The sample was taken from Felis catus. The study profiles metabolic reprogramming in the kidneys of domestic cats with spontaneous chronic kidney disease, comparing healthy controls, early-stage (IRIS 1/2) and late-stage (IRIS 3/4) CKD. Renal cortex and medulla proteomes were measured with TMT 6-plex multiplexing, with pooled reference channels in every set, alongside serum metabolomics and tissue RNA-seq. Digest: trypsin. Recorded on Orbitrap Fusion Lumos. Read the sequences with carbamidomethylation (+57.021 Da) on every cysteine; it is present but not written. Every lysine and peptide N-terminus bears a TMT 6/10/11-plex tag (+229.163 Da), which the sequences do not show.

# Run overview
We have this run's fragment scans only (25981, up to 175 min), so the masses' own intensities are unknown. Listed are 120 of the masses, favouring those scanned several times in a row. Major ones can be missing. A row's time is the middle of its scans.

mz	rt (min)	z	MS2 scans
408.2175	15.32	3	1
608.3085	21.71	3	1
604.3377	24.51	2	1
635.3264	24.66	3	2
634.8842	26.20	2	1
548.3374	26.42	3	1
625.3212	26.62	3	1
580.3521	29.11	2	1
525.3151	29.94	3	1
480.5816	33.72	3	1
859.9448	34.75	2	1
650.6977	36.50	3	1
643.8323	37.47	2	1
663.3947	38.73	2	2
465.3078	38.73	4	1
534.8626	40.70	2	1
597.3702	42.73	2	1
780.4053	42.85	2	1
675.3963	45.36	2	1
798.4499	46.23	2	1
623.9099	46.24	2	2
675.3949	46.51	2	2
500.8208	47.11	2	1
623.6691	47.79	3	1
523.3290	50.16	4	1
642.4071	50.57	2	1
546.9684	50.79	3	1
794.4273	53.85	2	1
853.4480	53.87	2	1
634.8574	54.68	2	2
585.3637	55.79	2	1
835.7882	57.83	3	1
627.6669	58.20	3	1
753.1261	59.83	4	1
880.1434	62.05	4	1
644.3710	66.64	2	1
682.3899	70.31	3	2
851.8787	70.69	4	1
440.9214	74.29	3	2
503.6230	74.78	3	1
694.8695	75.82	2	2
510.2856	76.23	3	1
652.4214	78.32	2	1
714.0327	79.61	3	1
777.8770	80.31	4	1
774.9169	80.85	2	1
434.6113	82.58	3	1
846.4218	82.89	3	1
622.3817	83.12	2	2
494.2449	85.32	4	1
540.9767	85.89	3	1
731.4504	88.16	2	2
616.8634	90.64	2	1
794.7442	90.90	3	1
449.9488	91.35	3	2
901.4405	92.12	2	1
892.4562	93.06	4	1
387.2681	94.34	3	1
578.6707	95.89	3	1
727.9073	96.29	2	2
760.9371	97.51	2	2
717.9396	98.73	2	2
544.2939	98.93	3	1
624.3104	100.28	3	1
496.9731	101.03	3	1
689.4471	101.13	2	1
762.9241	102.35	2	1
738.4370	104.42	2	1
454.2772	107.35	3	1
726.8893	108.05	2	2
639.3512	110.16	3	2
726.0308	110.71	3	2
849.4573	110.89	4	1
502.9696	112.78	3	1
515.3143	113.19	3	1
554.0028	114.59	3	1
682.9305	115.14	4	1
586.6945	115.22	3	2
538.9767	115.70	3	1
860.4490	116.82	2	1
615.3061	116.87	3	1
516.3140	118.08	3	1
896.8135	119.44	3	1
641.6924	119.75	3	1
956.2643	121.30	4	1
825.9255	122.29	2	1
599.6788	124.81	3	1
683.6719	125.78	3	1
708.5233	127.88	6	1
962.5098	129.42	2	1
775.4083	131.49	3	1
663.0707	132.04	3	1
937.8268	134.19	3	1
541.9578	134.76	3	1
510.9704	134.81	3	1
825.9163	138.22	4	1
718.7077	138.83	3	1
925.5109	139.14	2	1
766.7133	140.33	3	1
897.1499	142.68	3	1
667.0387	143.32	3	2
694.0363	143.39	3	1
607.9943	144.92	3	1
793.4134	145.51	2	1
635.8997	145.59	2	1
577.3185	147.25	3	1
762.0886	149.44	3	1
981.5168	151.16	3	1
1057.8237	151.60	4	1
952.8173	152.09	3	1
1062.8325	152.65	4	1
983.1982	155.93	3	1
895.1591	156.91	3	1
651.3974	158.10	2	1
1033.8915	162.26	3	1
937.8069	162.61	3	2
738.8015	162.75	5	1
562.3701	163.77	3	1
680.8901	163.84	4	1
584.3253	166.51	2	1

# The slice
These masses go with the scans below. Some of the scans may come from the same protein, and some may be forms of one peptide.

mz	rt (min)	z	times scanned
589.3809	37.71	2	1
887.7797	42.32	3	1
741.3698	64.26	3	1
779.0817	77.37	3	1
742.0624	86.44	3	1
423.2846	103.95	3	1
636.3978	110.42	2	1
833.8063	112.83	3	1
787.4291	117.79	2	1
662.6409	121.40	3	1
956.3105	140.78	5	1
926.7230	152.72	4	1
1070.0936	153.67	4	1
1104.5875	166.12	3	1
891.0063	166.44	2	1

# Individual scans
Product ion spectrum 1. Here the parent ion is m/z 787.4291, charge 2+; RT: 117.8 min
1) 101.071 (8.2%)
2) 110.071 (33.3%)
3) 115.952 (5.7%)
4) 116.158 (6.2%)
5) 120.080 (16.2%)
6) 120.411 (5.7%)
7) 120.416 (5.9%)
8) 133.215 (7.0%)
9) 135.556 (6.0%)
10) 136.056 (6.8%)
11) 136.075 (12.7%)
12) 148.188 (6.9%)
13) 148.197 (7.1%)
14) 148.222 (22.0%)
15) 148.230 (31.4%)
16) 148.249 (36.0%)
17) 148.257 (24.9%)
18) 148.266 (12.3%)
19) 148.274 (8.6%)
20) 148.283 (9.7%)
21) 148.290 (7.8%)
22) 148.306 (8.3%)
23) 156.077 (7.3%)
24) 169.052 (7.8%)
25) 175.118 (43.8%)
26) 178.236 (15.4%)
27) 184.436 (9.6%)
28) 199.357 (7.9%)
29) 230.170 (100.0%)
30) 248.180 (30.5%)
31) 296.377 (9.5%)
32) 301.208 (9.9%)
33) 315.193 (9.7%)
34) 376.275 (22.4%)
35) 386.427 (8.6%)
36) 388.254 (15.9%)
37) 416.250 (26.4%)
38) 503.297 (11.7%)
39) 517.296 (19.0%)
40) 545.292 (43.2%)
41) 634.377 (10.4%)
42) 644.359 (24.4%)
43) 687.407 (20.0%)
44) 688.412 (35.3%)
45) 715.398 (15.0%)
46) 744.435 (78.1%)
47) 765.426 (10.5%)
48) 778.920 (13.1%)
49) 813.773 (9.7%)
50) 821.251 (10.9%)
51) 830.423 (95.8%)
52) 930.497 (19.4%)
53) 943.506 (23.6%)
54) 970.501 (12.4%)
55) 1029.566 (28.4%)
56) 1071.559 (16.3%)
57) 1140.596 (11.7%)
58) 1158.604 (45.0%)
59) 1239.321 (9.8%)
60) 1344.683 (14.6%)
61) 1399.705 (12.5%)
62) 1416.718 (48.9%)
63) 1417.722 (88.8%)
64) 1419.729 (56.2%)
Candidates:
- WEVADLQSQLR | 0.99
Fragment ions:
- 101.07: Q immonium
- 175.12: y1
- 230.17: tag ion
- 388.25: a1
- 416.25: b1
- 503.30: y4
- 517.30: a2
- 545.29: b2
- 644.36: b3
- 715.40: b4
- 744.44: y6
- 778.92: p-NH3++
- 830.42: b5
- 930.50: y8
- 943.51: b6
- 1029.57: y9
- 1071.56: b7
- 1140.60: b8-H2O
- 1158.60: b8

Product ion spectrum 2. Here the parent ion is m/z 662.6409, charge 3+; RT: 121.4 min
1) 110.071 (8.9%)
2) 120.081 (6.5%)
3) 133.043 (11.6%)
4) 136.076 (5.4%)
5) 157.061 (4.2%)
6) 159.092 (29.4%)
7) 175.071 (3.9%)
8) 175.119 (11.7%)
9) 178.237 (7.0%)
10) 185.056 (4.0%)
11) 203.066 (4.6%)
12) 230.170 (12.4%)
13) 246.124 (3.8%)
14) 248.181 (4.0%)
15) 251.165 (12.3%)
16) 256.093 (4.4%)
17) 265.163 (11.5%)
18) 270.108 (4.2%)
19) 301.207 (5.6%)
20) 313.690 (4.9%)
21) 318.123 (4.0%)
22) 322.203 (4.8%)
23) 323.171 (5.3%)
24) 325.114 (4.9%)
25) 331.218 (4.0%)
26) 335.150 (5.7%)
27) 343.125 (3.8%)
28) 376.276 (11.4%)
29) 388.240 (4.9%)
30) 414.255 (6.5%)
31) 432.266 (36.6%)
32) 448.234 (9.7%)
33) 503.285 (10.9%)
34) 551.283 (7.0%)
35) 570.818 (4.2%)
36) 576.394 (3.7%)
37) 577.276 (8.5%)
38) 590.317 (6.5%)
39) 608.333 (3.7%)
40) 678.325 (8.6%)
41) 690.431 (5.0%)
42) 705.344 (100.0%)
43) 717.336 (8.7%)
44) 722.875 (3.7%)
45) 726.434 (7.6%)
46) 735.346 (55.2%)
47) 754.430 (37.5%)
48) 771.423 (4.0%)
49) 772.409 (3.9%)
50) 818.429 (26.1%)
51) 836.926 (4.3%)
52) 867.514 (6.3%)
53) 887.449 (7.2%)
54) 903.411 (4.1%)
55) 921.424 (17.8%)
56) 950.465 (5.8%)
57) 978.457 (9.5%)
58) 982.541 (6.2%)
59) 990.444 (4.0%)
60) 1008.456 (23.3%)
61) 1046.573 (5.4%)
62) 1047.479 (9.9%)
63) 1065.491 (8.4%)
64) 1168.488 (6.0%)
Candidates:
- AMASDLCSWGTELCR | 0.99
Fragment ions:
- 133.04: C(cam) immonium
- 159.09: W immonium
- 175.07: int. SD-CO
- 175.12: y1
- 185.06: int. SD-H2O
- 203.07: int. SD
- 230.17: tag ion
- 301.21: b1
- 318.12: y2-NH3
- 335.15: y2
- 448.23: y3
- 503.29: b3
- 577.28: y4
- 590.32: b4
- 678.33: y5
- 705.34: b5
- 717.34: y6-H2O
- 735.35: y6
- 818.43: b6
- 903.41: y7-H2O
- 921.42: y7
- 950.47: a7
- 978.46: b7
- 990.44: y8-H2O
- 1008.46: y8
- 1047.48: b8-H2O
- 1065.49: b8
- 1168.49: y9

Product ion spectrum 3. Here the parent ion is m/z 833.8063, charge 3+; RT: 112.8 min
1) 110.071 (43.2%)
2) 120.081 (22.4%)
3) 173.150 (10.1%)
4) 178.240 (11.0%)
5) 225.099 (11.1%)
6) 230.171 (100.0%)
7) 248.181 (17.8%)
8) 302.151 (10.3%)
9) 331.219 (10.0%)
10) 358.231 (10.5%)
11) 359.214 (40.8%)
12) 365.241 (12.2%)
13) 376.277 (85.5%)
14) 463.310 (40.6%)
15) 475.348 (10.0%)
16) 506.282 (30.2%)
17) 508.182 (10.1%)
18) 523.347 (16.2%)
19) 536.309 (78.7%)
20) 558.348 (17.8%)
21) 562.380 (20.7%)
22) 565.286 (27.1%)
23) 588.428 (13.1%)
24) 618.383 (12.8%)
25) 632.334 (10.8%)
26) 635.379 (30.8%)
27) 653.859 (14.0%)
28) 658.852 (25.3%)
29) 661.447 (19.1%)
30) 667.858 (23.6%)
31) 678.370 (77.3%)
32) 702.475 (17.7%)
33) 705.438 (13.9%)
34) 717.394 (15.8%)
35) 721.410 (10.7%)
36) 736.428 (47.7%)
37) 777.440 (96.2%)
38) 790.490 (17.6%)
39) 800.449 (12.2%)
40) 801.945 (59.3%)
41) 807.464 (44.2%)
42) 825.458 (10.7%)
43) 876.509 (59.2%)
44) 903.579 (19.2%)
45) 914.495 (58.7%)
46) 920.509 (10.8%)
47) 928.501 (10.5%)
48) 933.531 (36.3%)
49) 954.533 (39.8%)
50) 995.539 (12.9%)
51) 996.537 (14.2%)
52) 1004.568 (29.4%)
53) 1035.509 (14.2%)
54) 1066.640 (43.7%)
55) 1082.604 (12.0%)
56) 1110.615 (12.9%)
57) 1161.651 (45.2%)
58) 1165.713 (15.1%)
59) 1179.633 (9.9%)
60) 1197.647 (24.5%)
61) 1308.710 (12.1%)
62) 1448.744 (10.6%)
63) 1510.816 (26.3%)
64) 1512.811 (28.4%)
Candidates:
- QLSGGQNPVSHVYLEVVSK | 0.99
Fragment ions:
- 110.07: H immonium
- 230.17: tag ion
- 358.23: b1
- 376.28: y1
- 463.31: y2
- 558.35: b3
- 562.38: y3
- 658.85: b11-H2O++
- 661.45: y4
- 667.86: b11++
- 717.39: b12++
- 736.43: y11-NH3++
- 790.49: y5
- 800.45: b6
- 903.58: y6
- 914.50: b7
- 1066.64: y7
- 1110.62: b9
- 1165.71: y8
- 1179.63: b10-H2O
- 1197.65: b10
Probable second peptide in the scan: DGYLVVGAGNNQQFATVCK (3+), giving y2 536.31, b3 565.29, y3 635.38, b4 678.37, b5 777.44, y5 807.46, b6 876.51, b7 933.53, y6 954.53, b8 1004.57

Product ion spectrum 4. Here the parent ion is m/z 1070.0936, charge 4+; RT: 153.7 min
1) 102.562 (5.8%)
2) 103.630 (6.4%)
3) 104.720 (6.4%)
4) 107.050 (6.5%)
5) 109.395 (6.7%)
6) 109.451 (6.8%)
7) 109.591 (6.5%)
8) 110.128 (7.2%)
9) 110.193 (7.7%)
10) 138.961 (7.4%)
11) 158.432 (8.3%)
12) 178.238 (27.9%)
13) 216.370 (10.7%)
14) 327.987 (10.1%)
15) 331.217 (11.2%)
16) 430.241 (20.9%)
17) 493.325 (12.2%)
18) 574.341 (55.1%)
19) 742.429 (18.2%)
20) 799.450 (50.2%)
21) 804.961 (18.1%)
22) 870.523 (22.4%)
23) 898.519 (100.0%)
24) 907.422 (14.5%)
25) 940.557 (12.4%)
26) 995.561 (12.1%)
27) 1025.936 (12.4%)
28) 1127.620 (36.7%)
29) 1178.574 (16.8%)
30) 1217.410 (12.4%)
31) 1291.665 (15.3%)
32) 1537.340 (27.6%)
Candidates:
- TTAAPAGVPPLPQDLEFTKLPNGLVIASLENYAPASR | 0.90
Fragment ions:
- 331.22: b1
- 430.24: y4
- 574.34: b4
- 742.43: b6
- 799.45: b7
- 870.52: a8
- 898.52: b8
- 907.42: y8
- 995.56: b9
- 1178.57: y11
- 1291.67: y12

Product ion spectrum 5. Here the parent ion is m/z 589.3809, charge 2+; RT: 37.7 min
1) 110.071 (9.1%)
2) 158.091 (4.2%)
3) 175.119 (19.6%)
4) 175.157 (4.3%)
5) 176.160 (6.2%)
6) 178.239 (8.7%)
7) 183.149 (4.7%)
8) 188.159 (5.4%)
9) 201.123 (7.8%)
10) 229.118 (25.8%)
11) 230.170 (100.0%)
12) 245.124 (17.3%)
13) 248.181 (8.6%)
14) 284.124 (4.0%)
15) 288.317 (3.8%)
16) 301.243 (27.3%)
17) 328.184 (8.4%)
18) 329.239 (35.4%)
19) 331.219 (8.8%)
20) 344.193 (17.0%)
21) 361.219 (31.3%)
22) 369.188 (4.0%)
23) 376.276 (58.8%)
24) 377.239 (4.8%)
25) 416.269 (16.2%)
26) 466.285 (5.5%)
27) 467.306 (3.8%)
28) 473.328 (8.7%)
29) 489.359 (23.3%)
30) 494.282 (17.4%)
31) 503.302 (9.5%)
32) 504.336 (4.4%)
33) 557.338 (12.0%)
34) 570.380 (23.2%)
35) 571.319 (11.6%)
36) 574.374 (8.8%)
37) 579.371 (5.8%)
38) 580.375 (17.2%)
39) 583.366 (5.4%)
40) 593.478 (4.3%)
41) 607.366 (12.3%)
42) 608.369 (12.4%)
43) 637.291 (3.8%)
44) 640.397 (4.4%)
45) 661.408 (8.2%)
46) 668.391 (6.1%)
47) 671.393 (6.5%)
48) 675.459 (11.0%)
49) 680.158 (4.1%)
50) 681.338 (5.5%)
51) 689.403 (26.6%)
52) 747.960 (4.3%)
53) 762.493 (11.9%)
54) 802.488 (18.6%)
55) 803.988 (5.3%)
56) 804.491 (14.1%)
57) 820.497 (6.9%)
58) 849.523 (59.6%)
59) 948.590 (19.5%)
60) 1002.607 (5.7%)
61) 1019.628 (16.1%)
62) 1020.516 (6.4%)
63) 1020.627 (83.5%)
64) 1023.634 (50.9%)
Candidates:
- VSSSVLK | 0.95
Fragment ions:
- 230.17: tag ion
- 301.24: a1
- 329.24: b1
- 376.28: y1
- 416.27: b2
- 489.36: y2
- 503.30: b3
- 580.38: p-H2O++
- 661.41: a5
- 671.39: b5-H2O
- 675.46: y4
- 689.40: b5
- 762.49: y5
- 802.49: b6
- 849.52: y6

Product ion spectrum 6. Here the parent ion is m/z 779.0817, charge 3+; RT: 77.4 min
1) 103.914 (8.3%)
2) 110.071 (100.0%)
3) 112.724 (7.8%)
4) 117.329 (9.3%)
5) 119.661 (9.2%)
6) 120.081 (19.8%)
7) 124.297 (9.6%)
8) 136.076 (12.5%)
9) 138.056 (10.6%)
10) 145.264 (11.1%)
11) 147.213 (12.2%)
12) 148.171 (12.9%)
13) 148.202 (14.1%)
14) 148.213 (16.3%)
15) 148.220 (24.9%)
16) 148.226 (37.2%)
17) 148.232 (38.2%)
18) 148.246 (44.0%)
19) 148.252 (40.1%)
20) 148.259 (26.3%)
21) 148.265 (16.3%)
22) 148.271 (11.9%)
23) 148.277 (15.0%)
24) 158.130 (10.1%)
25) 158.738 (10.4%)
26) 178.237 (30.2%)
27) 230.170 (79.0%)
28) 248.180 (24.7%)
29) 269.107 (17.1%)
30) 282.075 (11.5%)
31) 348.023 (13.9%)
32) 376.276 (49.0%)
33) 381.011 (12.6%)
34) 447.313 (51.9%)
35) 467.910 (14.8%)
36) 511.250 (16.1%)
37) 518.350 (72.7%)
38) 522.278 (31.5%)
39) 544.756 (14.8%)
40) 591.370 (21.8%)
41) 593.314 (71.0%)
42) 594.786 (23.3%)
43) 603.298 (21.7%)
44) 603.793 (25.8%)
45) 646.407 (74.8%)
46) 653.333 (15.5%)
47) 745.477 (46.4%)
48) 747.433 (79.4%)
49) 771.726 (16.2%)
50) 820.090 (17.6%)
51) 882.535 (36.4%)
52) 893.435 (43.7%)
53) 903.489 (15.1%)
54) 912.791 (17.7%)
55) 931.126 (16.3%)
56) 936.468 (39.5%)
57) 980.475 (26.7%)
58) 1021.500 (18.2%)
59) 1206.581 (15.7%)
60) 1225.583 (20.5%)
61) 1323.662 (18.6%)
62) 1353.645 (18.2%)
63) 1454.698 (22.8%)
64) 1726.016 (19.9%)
Candidates:
- YEAWNQTTVMHVQAAK | 0.99
Fragment ions:
- 110.07: H immonium
- 136.08: Y immonium
- 230.17: tag ion
- 269.11: int. MH
- 376.28: y1
- 447.31: y2
- 518.35: y3
- 522.28: b2
- 593.31: b3
- 646.41: y4
- 745.48: y5
- 882.54: y6
- 893.44: b5
- 980.48: b15++
- 1021.50: b6

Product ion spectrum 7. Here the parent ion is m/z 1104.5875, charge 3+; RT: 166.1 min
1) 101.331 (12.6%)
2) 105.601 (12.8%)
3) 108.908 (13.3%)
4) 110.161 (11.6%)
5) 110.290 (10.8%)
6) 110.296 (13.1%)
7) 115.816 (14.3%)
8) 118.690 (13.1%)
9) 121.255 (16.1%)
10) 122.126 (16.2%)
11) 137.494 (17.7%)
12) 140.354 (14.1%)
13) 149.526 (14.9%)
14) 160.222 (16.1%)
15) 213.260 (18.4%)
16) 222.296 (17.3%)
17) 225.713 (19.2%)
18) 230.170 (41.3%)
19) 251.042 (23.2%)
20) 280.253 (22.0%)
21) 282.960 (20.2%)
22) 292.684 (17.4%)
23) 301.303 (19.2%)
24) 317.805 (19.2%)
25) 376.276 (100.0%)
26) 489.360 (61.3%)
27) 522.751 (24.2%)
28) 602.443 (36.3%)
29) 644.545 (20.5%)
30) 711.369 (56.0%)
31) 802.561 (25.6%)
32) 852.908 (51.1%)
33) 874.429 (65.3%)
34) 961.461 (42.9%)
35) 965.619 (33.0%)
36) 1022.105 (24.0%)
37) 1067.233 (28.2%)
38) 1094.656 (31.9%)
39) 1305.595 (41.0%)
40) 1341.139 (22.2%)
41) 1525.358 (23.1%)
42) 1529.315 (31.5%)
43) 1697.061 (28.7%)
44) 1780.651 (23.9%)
Candidates:
- YGGGFYSTQDTINAIEGLTEYSLLIK | 0.90
Fragment ions:
- 230.17: tag ion
- 376.28: y1
- 489.36: y2
- 602.44: y3
- 711.37: b5
- 802.56: y5
- 874.43: b6
- 961.46: b7
- 965.62: y6
- 1094.66: y7
- 1305.60: b10

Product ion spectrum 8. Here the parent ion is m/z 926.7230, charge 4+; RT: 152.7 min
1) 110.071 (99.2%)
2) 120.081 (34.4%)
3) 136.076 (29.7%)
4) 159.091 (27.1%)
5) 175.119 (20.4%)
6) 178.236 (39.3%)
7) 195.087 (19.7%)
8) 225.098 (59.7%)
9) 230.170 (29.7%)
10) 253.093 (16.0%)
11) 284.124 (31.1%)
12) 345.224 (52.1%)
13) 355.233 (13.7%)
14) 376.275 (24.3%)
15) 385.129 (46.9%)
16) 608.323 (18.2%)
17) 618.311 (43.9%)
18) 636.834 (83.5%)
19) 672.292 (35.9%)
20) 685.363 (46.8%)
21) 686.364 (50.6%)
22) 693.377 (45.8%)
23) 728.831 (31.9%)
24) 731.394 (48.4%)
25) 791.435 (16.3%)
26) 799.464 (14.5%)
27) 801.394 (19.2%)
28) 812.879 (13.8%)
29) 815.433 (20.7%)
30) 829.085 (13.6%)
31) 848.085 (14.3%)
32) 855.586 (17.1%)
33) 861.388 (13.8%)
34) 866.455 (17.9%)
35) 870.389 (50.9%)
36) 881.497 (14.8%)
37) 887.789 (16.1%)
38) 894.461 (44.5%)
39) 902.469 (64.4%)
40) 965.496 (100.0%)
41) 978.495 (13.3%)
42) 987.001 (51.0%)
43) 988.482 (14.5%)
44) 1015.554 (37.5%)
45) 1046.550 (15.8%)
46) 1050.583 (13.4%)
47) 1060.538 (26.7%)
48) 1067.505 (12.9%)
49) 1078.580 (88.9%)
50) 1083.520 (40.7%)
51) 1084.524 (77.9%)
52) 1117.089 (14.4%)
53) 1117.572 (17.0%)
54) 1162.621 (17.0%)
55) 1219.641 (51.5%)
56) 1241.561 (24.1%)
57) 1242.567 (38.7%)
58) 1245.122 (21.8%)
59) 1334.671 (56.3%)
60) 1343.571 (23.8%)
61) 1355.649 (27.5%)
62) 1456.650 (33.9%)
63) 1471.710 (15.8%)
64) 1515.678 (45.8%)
Candidates:
- LCDLYALHGILTNSGDFLHDGFLSGAQVDAVR | 0.99
Fragment ions:
- 110.07: H immonium
- 120.08: F immonium
- 136.08: Y immonium
- 175.12: y1
- 195.09: int. HG
- 225.10: int. HD-CO
- 230.17: tag ion
- 253.09: int. HD
- 345.22: y3
- 608.32: b8++
- 618.31: b3
- 636.83: b9++
- 693.38: b10++
- 731.39: b4
- 791.44: b12-H2O++
- 815.43: y8
- 829.09: b20+++
- 848.09: b21+++
- 894.46: b5
- 902.47: y9
- 965.50: b6
- 978.50: b16-NH3++
- 987.00: b16++
- 1015.55: y10
- 1050.58: a7
- 1060.54: b17++
- 1078.58: b7
- 1117.09: b18++
- 1162.62: y11
- 1219.64: y12
- 1245.12: y24++
- 1334.67: y13

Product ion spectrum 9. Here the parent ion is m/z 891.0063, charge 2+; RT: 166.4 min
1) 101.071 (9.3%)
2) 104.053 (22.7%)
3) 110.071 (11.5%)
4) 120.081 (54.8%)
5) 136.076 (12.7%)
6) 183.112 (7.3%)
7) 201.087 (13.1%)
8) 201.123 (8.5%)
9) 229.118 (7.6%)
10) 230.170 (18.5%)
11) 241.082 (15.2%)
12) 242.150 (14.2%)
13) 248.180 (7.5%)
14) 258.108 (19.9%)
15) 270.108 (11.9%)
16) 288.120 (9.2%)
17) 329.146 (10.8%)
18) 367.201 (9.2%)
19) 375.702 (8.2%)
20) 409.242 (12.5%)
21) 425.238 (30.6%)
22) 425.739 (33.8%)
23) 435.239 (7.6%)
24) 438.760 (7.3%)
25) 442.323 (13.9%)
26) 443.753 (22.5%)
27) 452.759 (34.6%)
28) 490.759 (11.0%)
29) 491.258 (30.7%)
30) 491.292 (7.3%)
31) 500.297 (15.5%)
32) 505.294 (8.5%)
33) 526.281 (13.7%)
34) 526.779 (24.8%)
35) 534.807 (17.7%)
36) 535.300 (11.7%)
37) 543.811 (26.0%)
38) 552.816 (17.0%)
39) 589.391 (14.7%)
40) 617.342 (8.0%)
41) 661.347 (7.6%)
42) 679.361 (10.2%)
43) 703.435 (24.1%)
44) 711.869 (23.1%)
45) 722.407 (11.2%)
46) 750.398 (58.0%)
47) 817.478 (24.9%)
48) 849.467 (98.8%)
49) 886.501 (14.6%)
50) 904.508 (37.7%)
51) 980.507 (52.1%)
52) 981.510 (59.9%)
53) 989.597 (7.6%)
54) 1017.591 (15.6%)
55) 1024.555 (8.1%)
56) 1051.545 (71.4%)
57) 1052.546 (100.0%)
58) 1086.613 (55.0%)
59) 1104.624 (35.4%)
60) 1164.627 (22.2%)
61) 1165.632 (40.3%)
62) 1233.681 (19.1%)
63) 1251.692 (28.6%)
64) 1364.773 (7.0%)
Candidates:
- VLFNNSLSFIVVEA | 0.99
Fragment ions:
- 120.08: F immonium
- 201.09: y2-H2O
- 230.17: tag ion
- 442.32: b2
- 589.39: b3
- 703.44: b4
- 817.48: b5
- 886.50: b6-H2O
- 904.51: b6
- 989.60: a7
- 1017.59: b7
- 1086.61: b8-H2O
- 1104.62: b8
- 1233.68: b9-H2O
- 1251.69: b9
- 1364.77: b10

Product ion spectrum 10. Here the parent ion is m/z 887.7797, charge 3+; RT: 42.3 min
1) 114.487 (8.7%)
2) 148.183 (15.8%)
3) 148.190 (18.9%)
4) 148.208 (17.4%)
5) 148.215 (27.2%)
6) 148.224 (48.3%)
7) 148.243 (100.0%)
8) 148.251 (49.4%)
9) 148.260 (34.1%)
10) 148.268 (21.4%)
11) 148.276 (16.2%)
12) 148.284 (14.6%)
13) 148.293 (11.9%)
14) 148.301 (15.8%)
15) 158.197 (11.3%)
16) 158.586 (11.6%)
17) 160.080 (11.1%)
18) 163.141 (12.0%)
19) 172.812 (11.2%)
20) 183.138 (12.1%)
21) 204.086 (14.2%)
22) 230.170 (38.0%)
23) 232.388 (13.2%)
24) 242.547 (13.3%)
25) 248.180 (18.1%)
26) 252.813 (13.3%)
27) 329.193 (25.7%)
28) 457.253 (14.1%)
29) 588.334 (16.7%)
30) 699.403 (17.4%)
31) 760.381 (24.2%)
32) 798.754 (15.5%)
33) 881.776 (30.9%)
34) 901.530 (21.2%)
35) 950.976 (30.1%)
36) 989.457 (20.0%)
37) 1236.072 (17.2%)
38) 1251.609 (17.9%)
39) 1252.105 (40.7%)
Candidates:
- ATWGDGGDNCPSNVVSKQPGR via the M+1 peak | 0.90
Fragment ions:
- 230.17: tag ion
- 329.19: y3
- 457.25: y4
- 588.33: b3
- 699.40: y11++
- 760.38: b5
- 881.78: p-NH3+++
- 901.53: y6
- 950.98: y16++
- 989.46: b8

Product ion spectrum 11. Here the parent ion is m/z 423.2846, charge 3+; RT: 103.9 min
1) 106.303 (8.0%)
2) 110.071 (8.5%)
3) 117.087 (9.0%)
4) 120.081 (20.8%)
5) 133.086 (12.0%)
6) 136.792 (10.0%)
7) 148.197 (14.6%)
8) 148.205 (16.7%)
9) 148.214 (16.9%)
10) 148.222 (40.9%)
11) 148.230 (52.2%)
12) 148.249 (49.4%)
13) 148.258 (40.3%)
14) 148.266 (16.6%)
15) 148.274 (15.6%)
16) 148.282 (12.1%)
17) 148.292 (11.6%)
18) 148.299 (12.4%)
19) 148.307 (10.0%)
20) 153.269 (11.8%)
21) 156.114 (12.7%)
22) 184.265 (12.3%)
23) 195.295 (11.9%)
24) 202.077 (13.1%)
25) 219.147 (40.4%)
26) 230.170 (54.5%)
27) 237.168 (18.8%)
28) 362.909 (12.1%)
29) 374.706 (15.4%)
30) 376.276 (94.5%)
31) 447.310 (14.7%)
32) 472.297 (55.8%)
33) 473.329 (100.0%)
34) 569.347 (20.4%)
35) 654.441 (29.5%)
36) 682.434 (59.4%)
Candidates:
- IEPLLPK | 0.85
- LEPLLPK | 0.10
Fragment ions (first sequence):
- 230.17: tag ion
- 237.17: y2++
- 376.28: y1
- 472.30: b2
- 473.33: y2
- 569.35: b3
- 654.44: a4
- 682.43: b4

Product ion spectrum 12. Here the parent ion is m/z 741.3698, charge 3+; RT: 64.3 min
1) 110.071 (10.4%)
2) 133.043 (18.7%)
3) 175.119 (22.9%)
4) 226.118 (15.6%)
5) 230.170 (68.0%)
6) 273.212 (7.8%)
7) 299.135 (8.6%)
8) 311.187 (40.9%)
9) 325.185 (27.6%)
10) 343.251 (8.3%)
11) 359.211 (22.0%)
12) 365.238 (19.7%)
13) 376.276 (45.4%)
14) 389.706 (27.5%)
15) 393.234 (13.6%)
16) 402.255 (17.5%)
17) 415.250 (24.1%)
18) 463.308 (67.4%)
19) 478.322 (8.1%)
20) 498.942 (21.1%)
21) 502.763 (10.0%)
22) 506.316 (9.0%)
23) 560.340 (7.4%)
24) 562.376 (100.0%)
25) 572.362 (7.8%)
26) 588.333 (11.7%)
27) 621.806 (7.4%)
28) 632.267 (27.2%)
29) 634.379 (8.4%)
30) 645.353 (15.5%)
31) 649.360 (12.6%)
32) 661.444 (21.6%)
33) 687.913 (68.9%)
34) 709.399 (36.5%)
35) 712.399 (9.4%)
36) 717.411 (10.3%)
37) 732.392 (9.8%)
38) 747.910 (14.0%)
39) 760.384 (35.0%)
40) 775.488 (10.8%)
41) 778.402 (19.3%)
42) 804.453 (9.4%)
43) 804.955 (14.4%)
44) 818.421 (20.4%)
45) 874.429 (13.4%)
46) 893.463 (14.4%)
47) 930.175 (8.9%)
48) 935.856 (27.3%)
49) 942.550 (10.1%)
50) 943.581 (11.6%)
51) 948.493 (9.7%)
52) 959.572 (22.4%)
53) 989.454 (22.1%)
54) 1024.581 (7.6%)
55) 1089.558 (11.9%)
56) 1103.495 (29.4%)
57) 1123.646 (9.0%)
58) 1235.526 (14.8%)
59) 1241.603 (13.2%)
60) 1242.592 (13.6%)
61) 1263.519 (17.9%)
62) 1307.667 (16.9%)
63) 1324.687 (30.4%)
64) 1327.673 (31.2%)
Candidates:
- ATWGDGGDNCPSNVVSK | 0.99
Fragment ions:
- 133.04: C(cam) immonium
- 230.17: tag ion
- 273.21: a1
- 299.14: int. PSN
- 376.28: y1
- 402.26: b2
- 463.31: y2
- 560.34: a3
- 562.38: y3
- 588.33: b3
- 645.35: b4
- 661.44: y4
- 732.39: a5
- 760.38: b5
- 775.49: y5
- 874.43: b7
- 942.55: y7-NH3
- 959.57: y7
- 989.45: b8
- 1103.50: b9
- 1235.53: a10
- 1263.52: b10

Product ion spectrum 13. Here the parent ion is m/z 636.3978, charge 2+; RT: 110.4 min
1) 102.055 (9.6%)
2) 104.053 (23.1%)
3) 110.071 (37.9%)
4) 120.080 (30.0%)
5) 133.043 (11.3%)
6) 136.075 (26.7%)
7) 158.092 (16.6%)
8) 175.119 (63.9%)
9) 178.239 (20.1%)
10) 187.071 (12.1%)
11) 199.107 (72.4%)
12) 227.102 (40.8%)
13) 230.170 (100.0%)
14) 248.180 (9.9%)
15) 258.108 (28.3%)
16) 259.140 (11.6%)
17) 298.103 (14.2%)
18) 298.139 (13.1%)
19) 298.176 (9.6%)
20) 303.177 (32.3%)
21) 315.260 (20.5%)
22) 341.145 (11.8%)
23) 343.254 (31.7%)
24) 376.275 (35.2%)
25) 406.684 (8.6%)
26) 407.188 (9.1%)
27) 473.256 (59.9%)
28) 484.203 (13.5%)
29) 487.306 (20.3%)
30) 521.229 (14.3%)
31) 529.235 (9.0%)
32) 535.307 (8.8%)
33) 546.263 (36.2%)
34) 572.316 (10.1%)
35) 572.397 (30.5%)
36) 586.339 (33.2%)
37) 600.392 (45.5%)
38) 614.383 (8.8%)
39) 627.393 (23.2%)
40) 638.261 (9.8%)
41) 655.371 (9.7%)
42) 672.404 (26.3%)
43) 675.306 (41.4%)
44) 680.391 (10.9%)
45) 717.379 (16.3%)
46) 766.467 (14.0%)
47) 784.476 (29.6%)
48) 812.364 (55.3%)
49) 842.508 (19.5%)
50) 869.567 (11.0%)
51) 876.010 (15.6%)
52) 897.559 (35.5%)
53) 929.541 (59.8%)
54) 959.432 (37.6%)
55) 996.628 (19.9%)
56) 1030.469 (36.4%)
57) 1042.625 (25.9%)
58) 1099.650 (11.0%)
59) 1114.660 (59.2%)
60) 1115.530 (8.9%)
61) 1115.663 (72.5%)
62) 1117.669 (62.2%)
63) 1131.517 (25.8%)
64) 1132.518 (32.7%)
Candidates:
- LSGLPSLVTR | 0.99
Fragment ions:
- 158.09: y1-NH3
- 175.12: y1
- 230.17: tag ion
- 259.14: y2-NH3
- 298.18: int. LPS
- 315.26: a1
- 343.25: b1
- 487.31: b3
- 572.40: a4
- 600.39: b4
- 627.39: p-H2O++
- 655.37: y6-NH3
- 672.40: y6
- 766.47: b6-H2O
- 784.48: b6
- 842.51: y8
- 869.57: a7
- 897.56: b7
- 929.54: y9
- 996.63: b8

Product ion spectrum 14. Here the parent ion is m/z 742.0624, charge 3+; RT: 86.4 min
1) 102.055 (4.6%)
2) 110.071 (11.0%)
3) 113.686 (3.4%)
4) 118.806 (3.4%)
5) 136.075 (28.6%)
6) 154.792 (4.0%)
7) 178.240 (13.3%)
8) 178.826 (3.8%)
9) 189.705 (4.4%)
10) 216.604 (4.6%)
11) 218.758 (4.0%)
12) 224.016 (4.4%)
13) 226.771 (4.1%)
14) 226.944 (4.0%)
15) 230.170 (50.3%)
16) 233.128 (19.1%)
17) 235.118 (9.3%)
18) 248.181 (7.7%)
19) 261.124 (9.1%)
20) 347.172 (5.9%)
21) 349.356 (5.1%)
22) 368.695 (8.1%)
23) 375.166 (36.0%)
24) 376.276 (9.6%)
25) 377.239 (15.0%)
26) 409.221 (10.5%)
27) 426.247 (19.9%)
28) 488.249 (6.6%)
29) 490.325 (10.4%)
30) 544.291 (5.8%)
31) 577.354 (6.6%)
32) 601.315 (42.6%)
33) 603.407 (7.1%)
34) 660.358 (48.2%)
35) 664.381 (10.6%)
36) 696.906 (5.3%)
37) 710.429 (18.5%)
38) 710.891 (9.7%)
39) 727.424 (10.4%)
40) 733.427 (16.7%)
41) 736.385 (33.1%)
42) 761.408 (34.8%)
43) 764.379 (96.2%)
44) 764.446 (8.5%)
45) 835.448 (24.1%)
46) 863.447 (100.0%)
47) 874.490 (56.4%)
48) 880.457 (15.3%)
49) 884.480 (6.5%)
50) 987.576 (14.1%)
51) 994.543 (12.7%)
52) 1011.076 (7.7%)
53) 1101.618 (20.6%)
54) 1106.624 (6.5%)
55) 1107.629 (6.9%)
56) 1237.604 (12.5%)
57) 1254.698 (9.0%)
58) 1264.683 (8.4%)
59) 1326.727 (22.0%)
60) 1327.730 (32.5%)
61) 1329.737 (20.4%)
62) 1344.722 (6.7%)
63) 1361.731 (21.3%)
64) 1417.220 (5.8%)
Candidates:
- GQEGYVPYNILTPHPGPR | 0.99
Fragment ions:
- 102.06: E immonium
- 110.07: H immonium
- 136.08: Y immonium
- 230.17: tag ion
- 233.13: int. PY-CO
- 235.12: int. PH
- 261.12: int. PY
- 375.17: int. PYN
- 409.22: y4-NH3
- 426.25: y4
- 488.25: int. PYNI
- 544.29: b3
- 601.32: b4
- 660.36: y6
- 736.39: p-NH3+++
- 761.41: y7
- 764.38: b5
- 835.45: a6
- 863.45: b6
- 874.49: y8
- 987.58: y9
- 1101.62: y10
- 1237.60: b9
- 1264.68: y11
- 1361.73: y12

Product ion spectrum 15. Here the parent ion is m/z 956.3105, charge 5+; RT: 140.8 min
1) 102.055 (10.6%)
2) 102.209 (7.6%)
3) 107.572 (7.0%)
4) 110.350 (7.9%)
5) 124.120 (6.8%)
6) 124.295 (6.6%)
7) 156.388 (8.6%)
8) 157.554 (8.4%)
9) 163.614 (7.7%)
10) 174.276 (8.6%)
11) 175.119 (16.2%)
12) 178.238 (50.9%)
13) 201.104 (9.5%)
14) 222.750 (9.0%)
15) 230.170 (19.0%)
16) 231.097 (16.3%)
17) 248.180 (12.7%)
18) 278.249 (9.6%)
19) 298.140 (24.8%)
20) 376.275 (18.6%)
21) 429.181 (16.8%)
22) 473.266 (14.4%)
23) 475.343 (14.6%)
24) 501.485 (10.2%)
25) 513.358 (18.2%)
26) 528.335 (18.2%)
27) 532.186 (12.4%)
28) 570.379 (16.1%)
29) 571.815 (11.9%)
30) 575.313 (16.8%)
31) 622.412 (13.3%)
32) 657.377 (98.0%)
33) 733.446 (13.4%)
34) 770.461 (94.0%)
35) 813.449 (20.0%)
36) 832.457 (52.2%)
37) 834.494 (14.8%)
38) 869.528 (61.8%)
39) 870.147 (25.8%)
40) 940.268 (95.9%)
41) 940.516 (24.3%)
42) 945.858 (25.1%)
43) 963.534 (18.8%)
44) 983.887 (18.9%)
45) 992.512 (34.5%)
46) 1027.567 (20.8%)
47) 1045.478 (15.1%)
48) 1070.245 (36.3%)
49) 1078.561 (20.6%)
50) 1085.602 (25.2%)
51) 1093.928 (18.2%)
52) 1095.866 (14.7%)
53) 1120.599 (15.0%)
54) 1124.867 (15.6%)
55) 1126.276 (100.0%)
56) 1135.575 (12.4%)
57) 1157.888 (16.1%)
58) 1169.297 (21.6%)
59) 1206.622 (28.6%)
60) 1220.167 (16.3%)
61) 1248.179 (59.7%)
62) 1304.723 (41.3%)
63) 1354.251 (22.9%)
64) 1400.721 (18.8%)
Candidates:
- AQVEIVTDGEEPAEMIQVLGPKPALKEGNPEEDLTADR via the M+1 peak | 0.90
Fragment ions:
- 102.06: E immonium
- 175.12: y1
- 230.17: tag ion
- 298.14: int. EPA
- 429.18: int. PAEM
- 528.34: b3
- 575.31: y5
- 657.38: b4
- 770.46: b5
- 813.45: y18+++
- 832.46: y19+++
- 869.53: b6
- 870.15: y20+++
- 945.86: y22+++
- 992.51: y16++
- 1045.48: y9
- 1070.25: y25+++
- 1085.60: b8
- 1093.93: y26+++
- 1126.28: y27+++
- 1169.30: y28+++
- 1248.18: y19++
- 1304.72: y20++
- 1354.25: y21++
- 1400.72: b11

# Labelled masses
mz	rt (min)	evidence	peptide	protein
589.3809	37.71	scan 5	VSSSVLK	NDUFA8
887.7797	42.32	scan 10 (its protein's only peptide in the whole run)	ATWGDGGDNCPSNVVSKQPGR via the M+1 peak	SNAP23 (rests on one peptide)
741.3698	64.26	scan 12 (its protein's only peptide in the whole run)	ATWGDGGDNCPSNVVSK	SNAP23 (rests on one peptide)
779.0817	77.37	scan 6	YEAWNQTTVMHVQAAK	ACOX2
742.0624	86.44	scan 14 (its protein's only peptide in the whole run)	GQEGYVPYNILTPHPGPR	EPS8L1 (rests on one peptide)
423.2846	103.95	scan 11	IEPLLPK	MRPL1
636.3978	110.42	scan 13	LSGLPSLVTR	ACOX2
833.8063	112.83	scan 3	QLSGGQNPVSHVYLEVVSK	Complement C5 (A0ABI7X0N2)
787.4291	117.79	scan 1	WEVADLQSQLR	UQCRC2
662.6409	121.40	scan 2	AMASDLCSWGTELCR	ACOX2
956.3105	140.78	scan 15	AQVEIVTDGEEPAEMIQVLGPKPALKEGNPEEDLTADR via the M+1 peak	CAPG
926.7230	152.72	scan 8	LCDLYALHGILTNSGDFLHDGFLSGAQVDAVR	ACOX2
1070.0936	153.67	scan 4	TTAAPAGVPPLPQDLEFTKLPNGLVIASLENYAPASR	UQCRC2
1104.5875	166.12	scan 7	YGGGFYSTQDTINAIEGLTEYSLLIK	Complement C5 (A0ABI7X0N2)
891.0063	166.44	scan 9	VLFNNSLSFIVVEA	HNMT

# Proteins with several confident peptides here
- Scans 1 and 4: 2 peptides of Ubiquinol-cytochrome c reductase core protein 2 (UQCRC2, A0ABI7YQ76). These scans cover residues 24-60 and 149-159 of its 453 residues.
- Scans 2, 6, 8 and 13: 4 peptides of Acyl-coenzyme A oxidase (ACOX2, A0ABI7YSE2). These scans cover residues 395-409, 420-429, 529-544 and 575-606 of its 681 residues.
- Scans 3 and 7: 2 peptides of Complement C5 (C5, A0ABI7X0N2). These scans cover residues 91-109 and 1281-1306 of its 1680 residues.
- Scans 10 and 12: 2 peptides of Synaptosomal-associated protein (SNAP23, A0ABI7XRW0). These scans cover residues 112-132 of its 222 residues.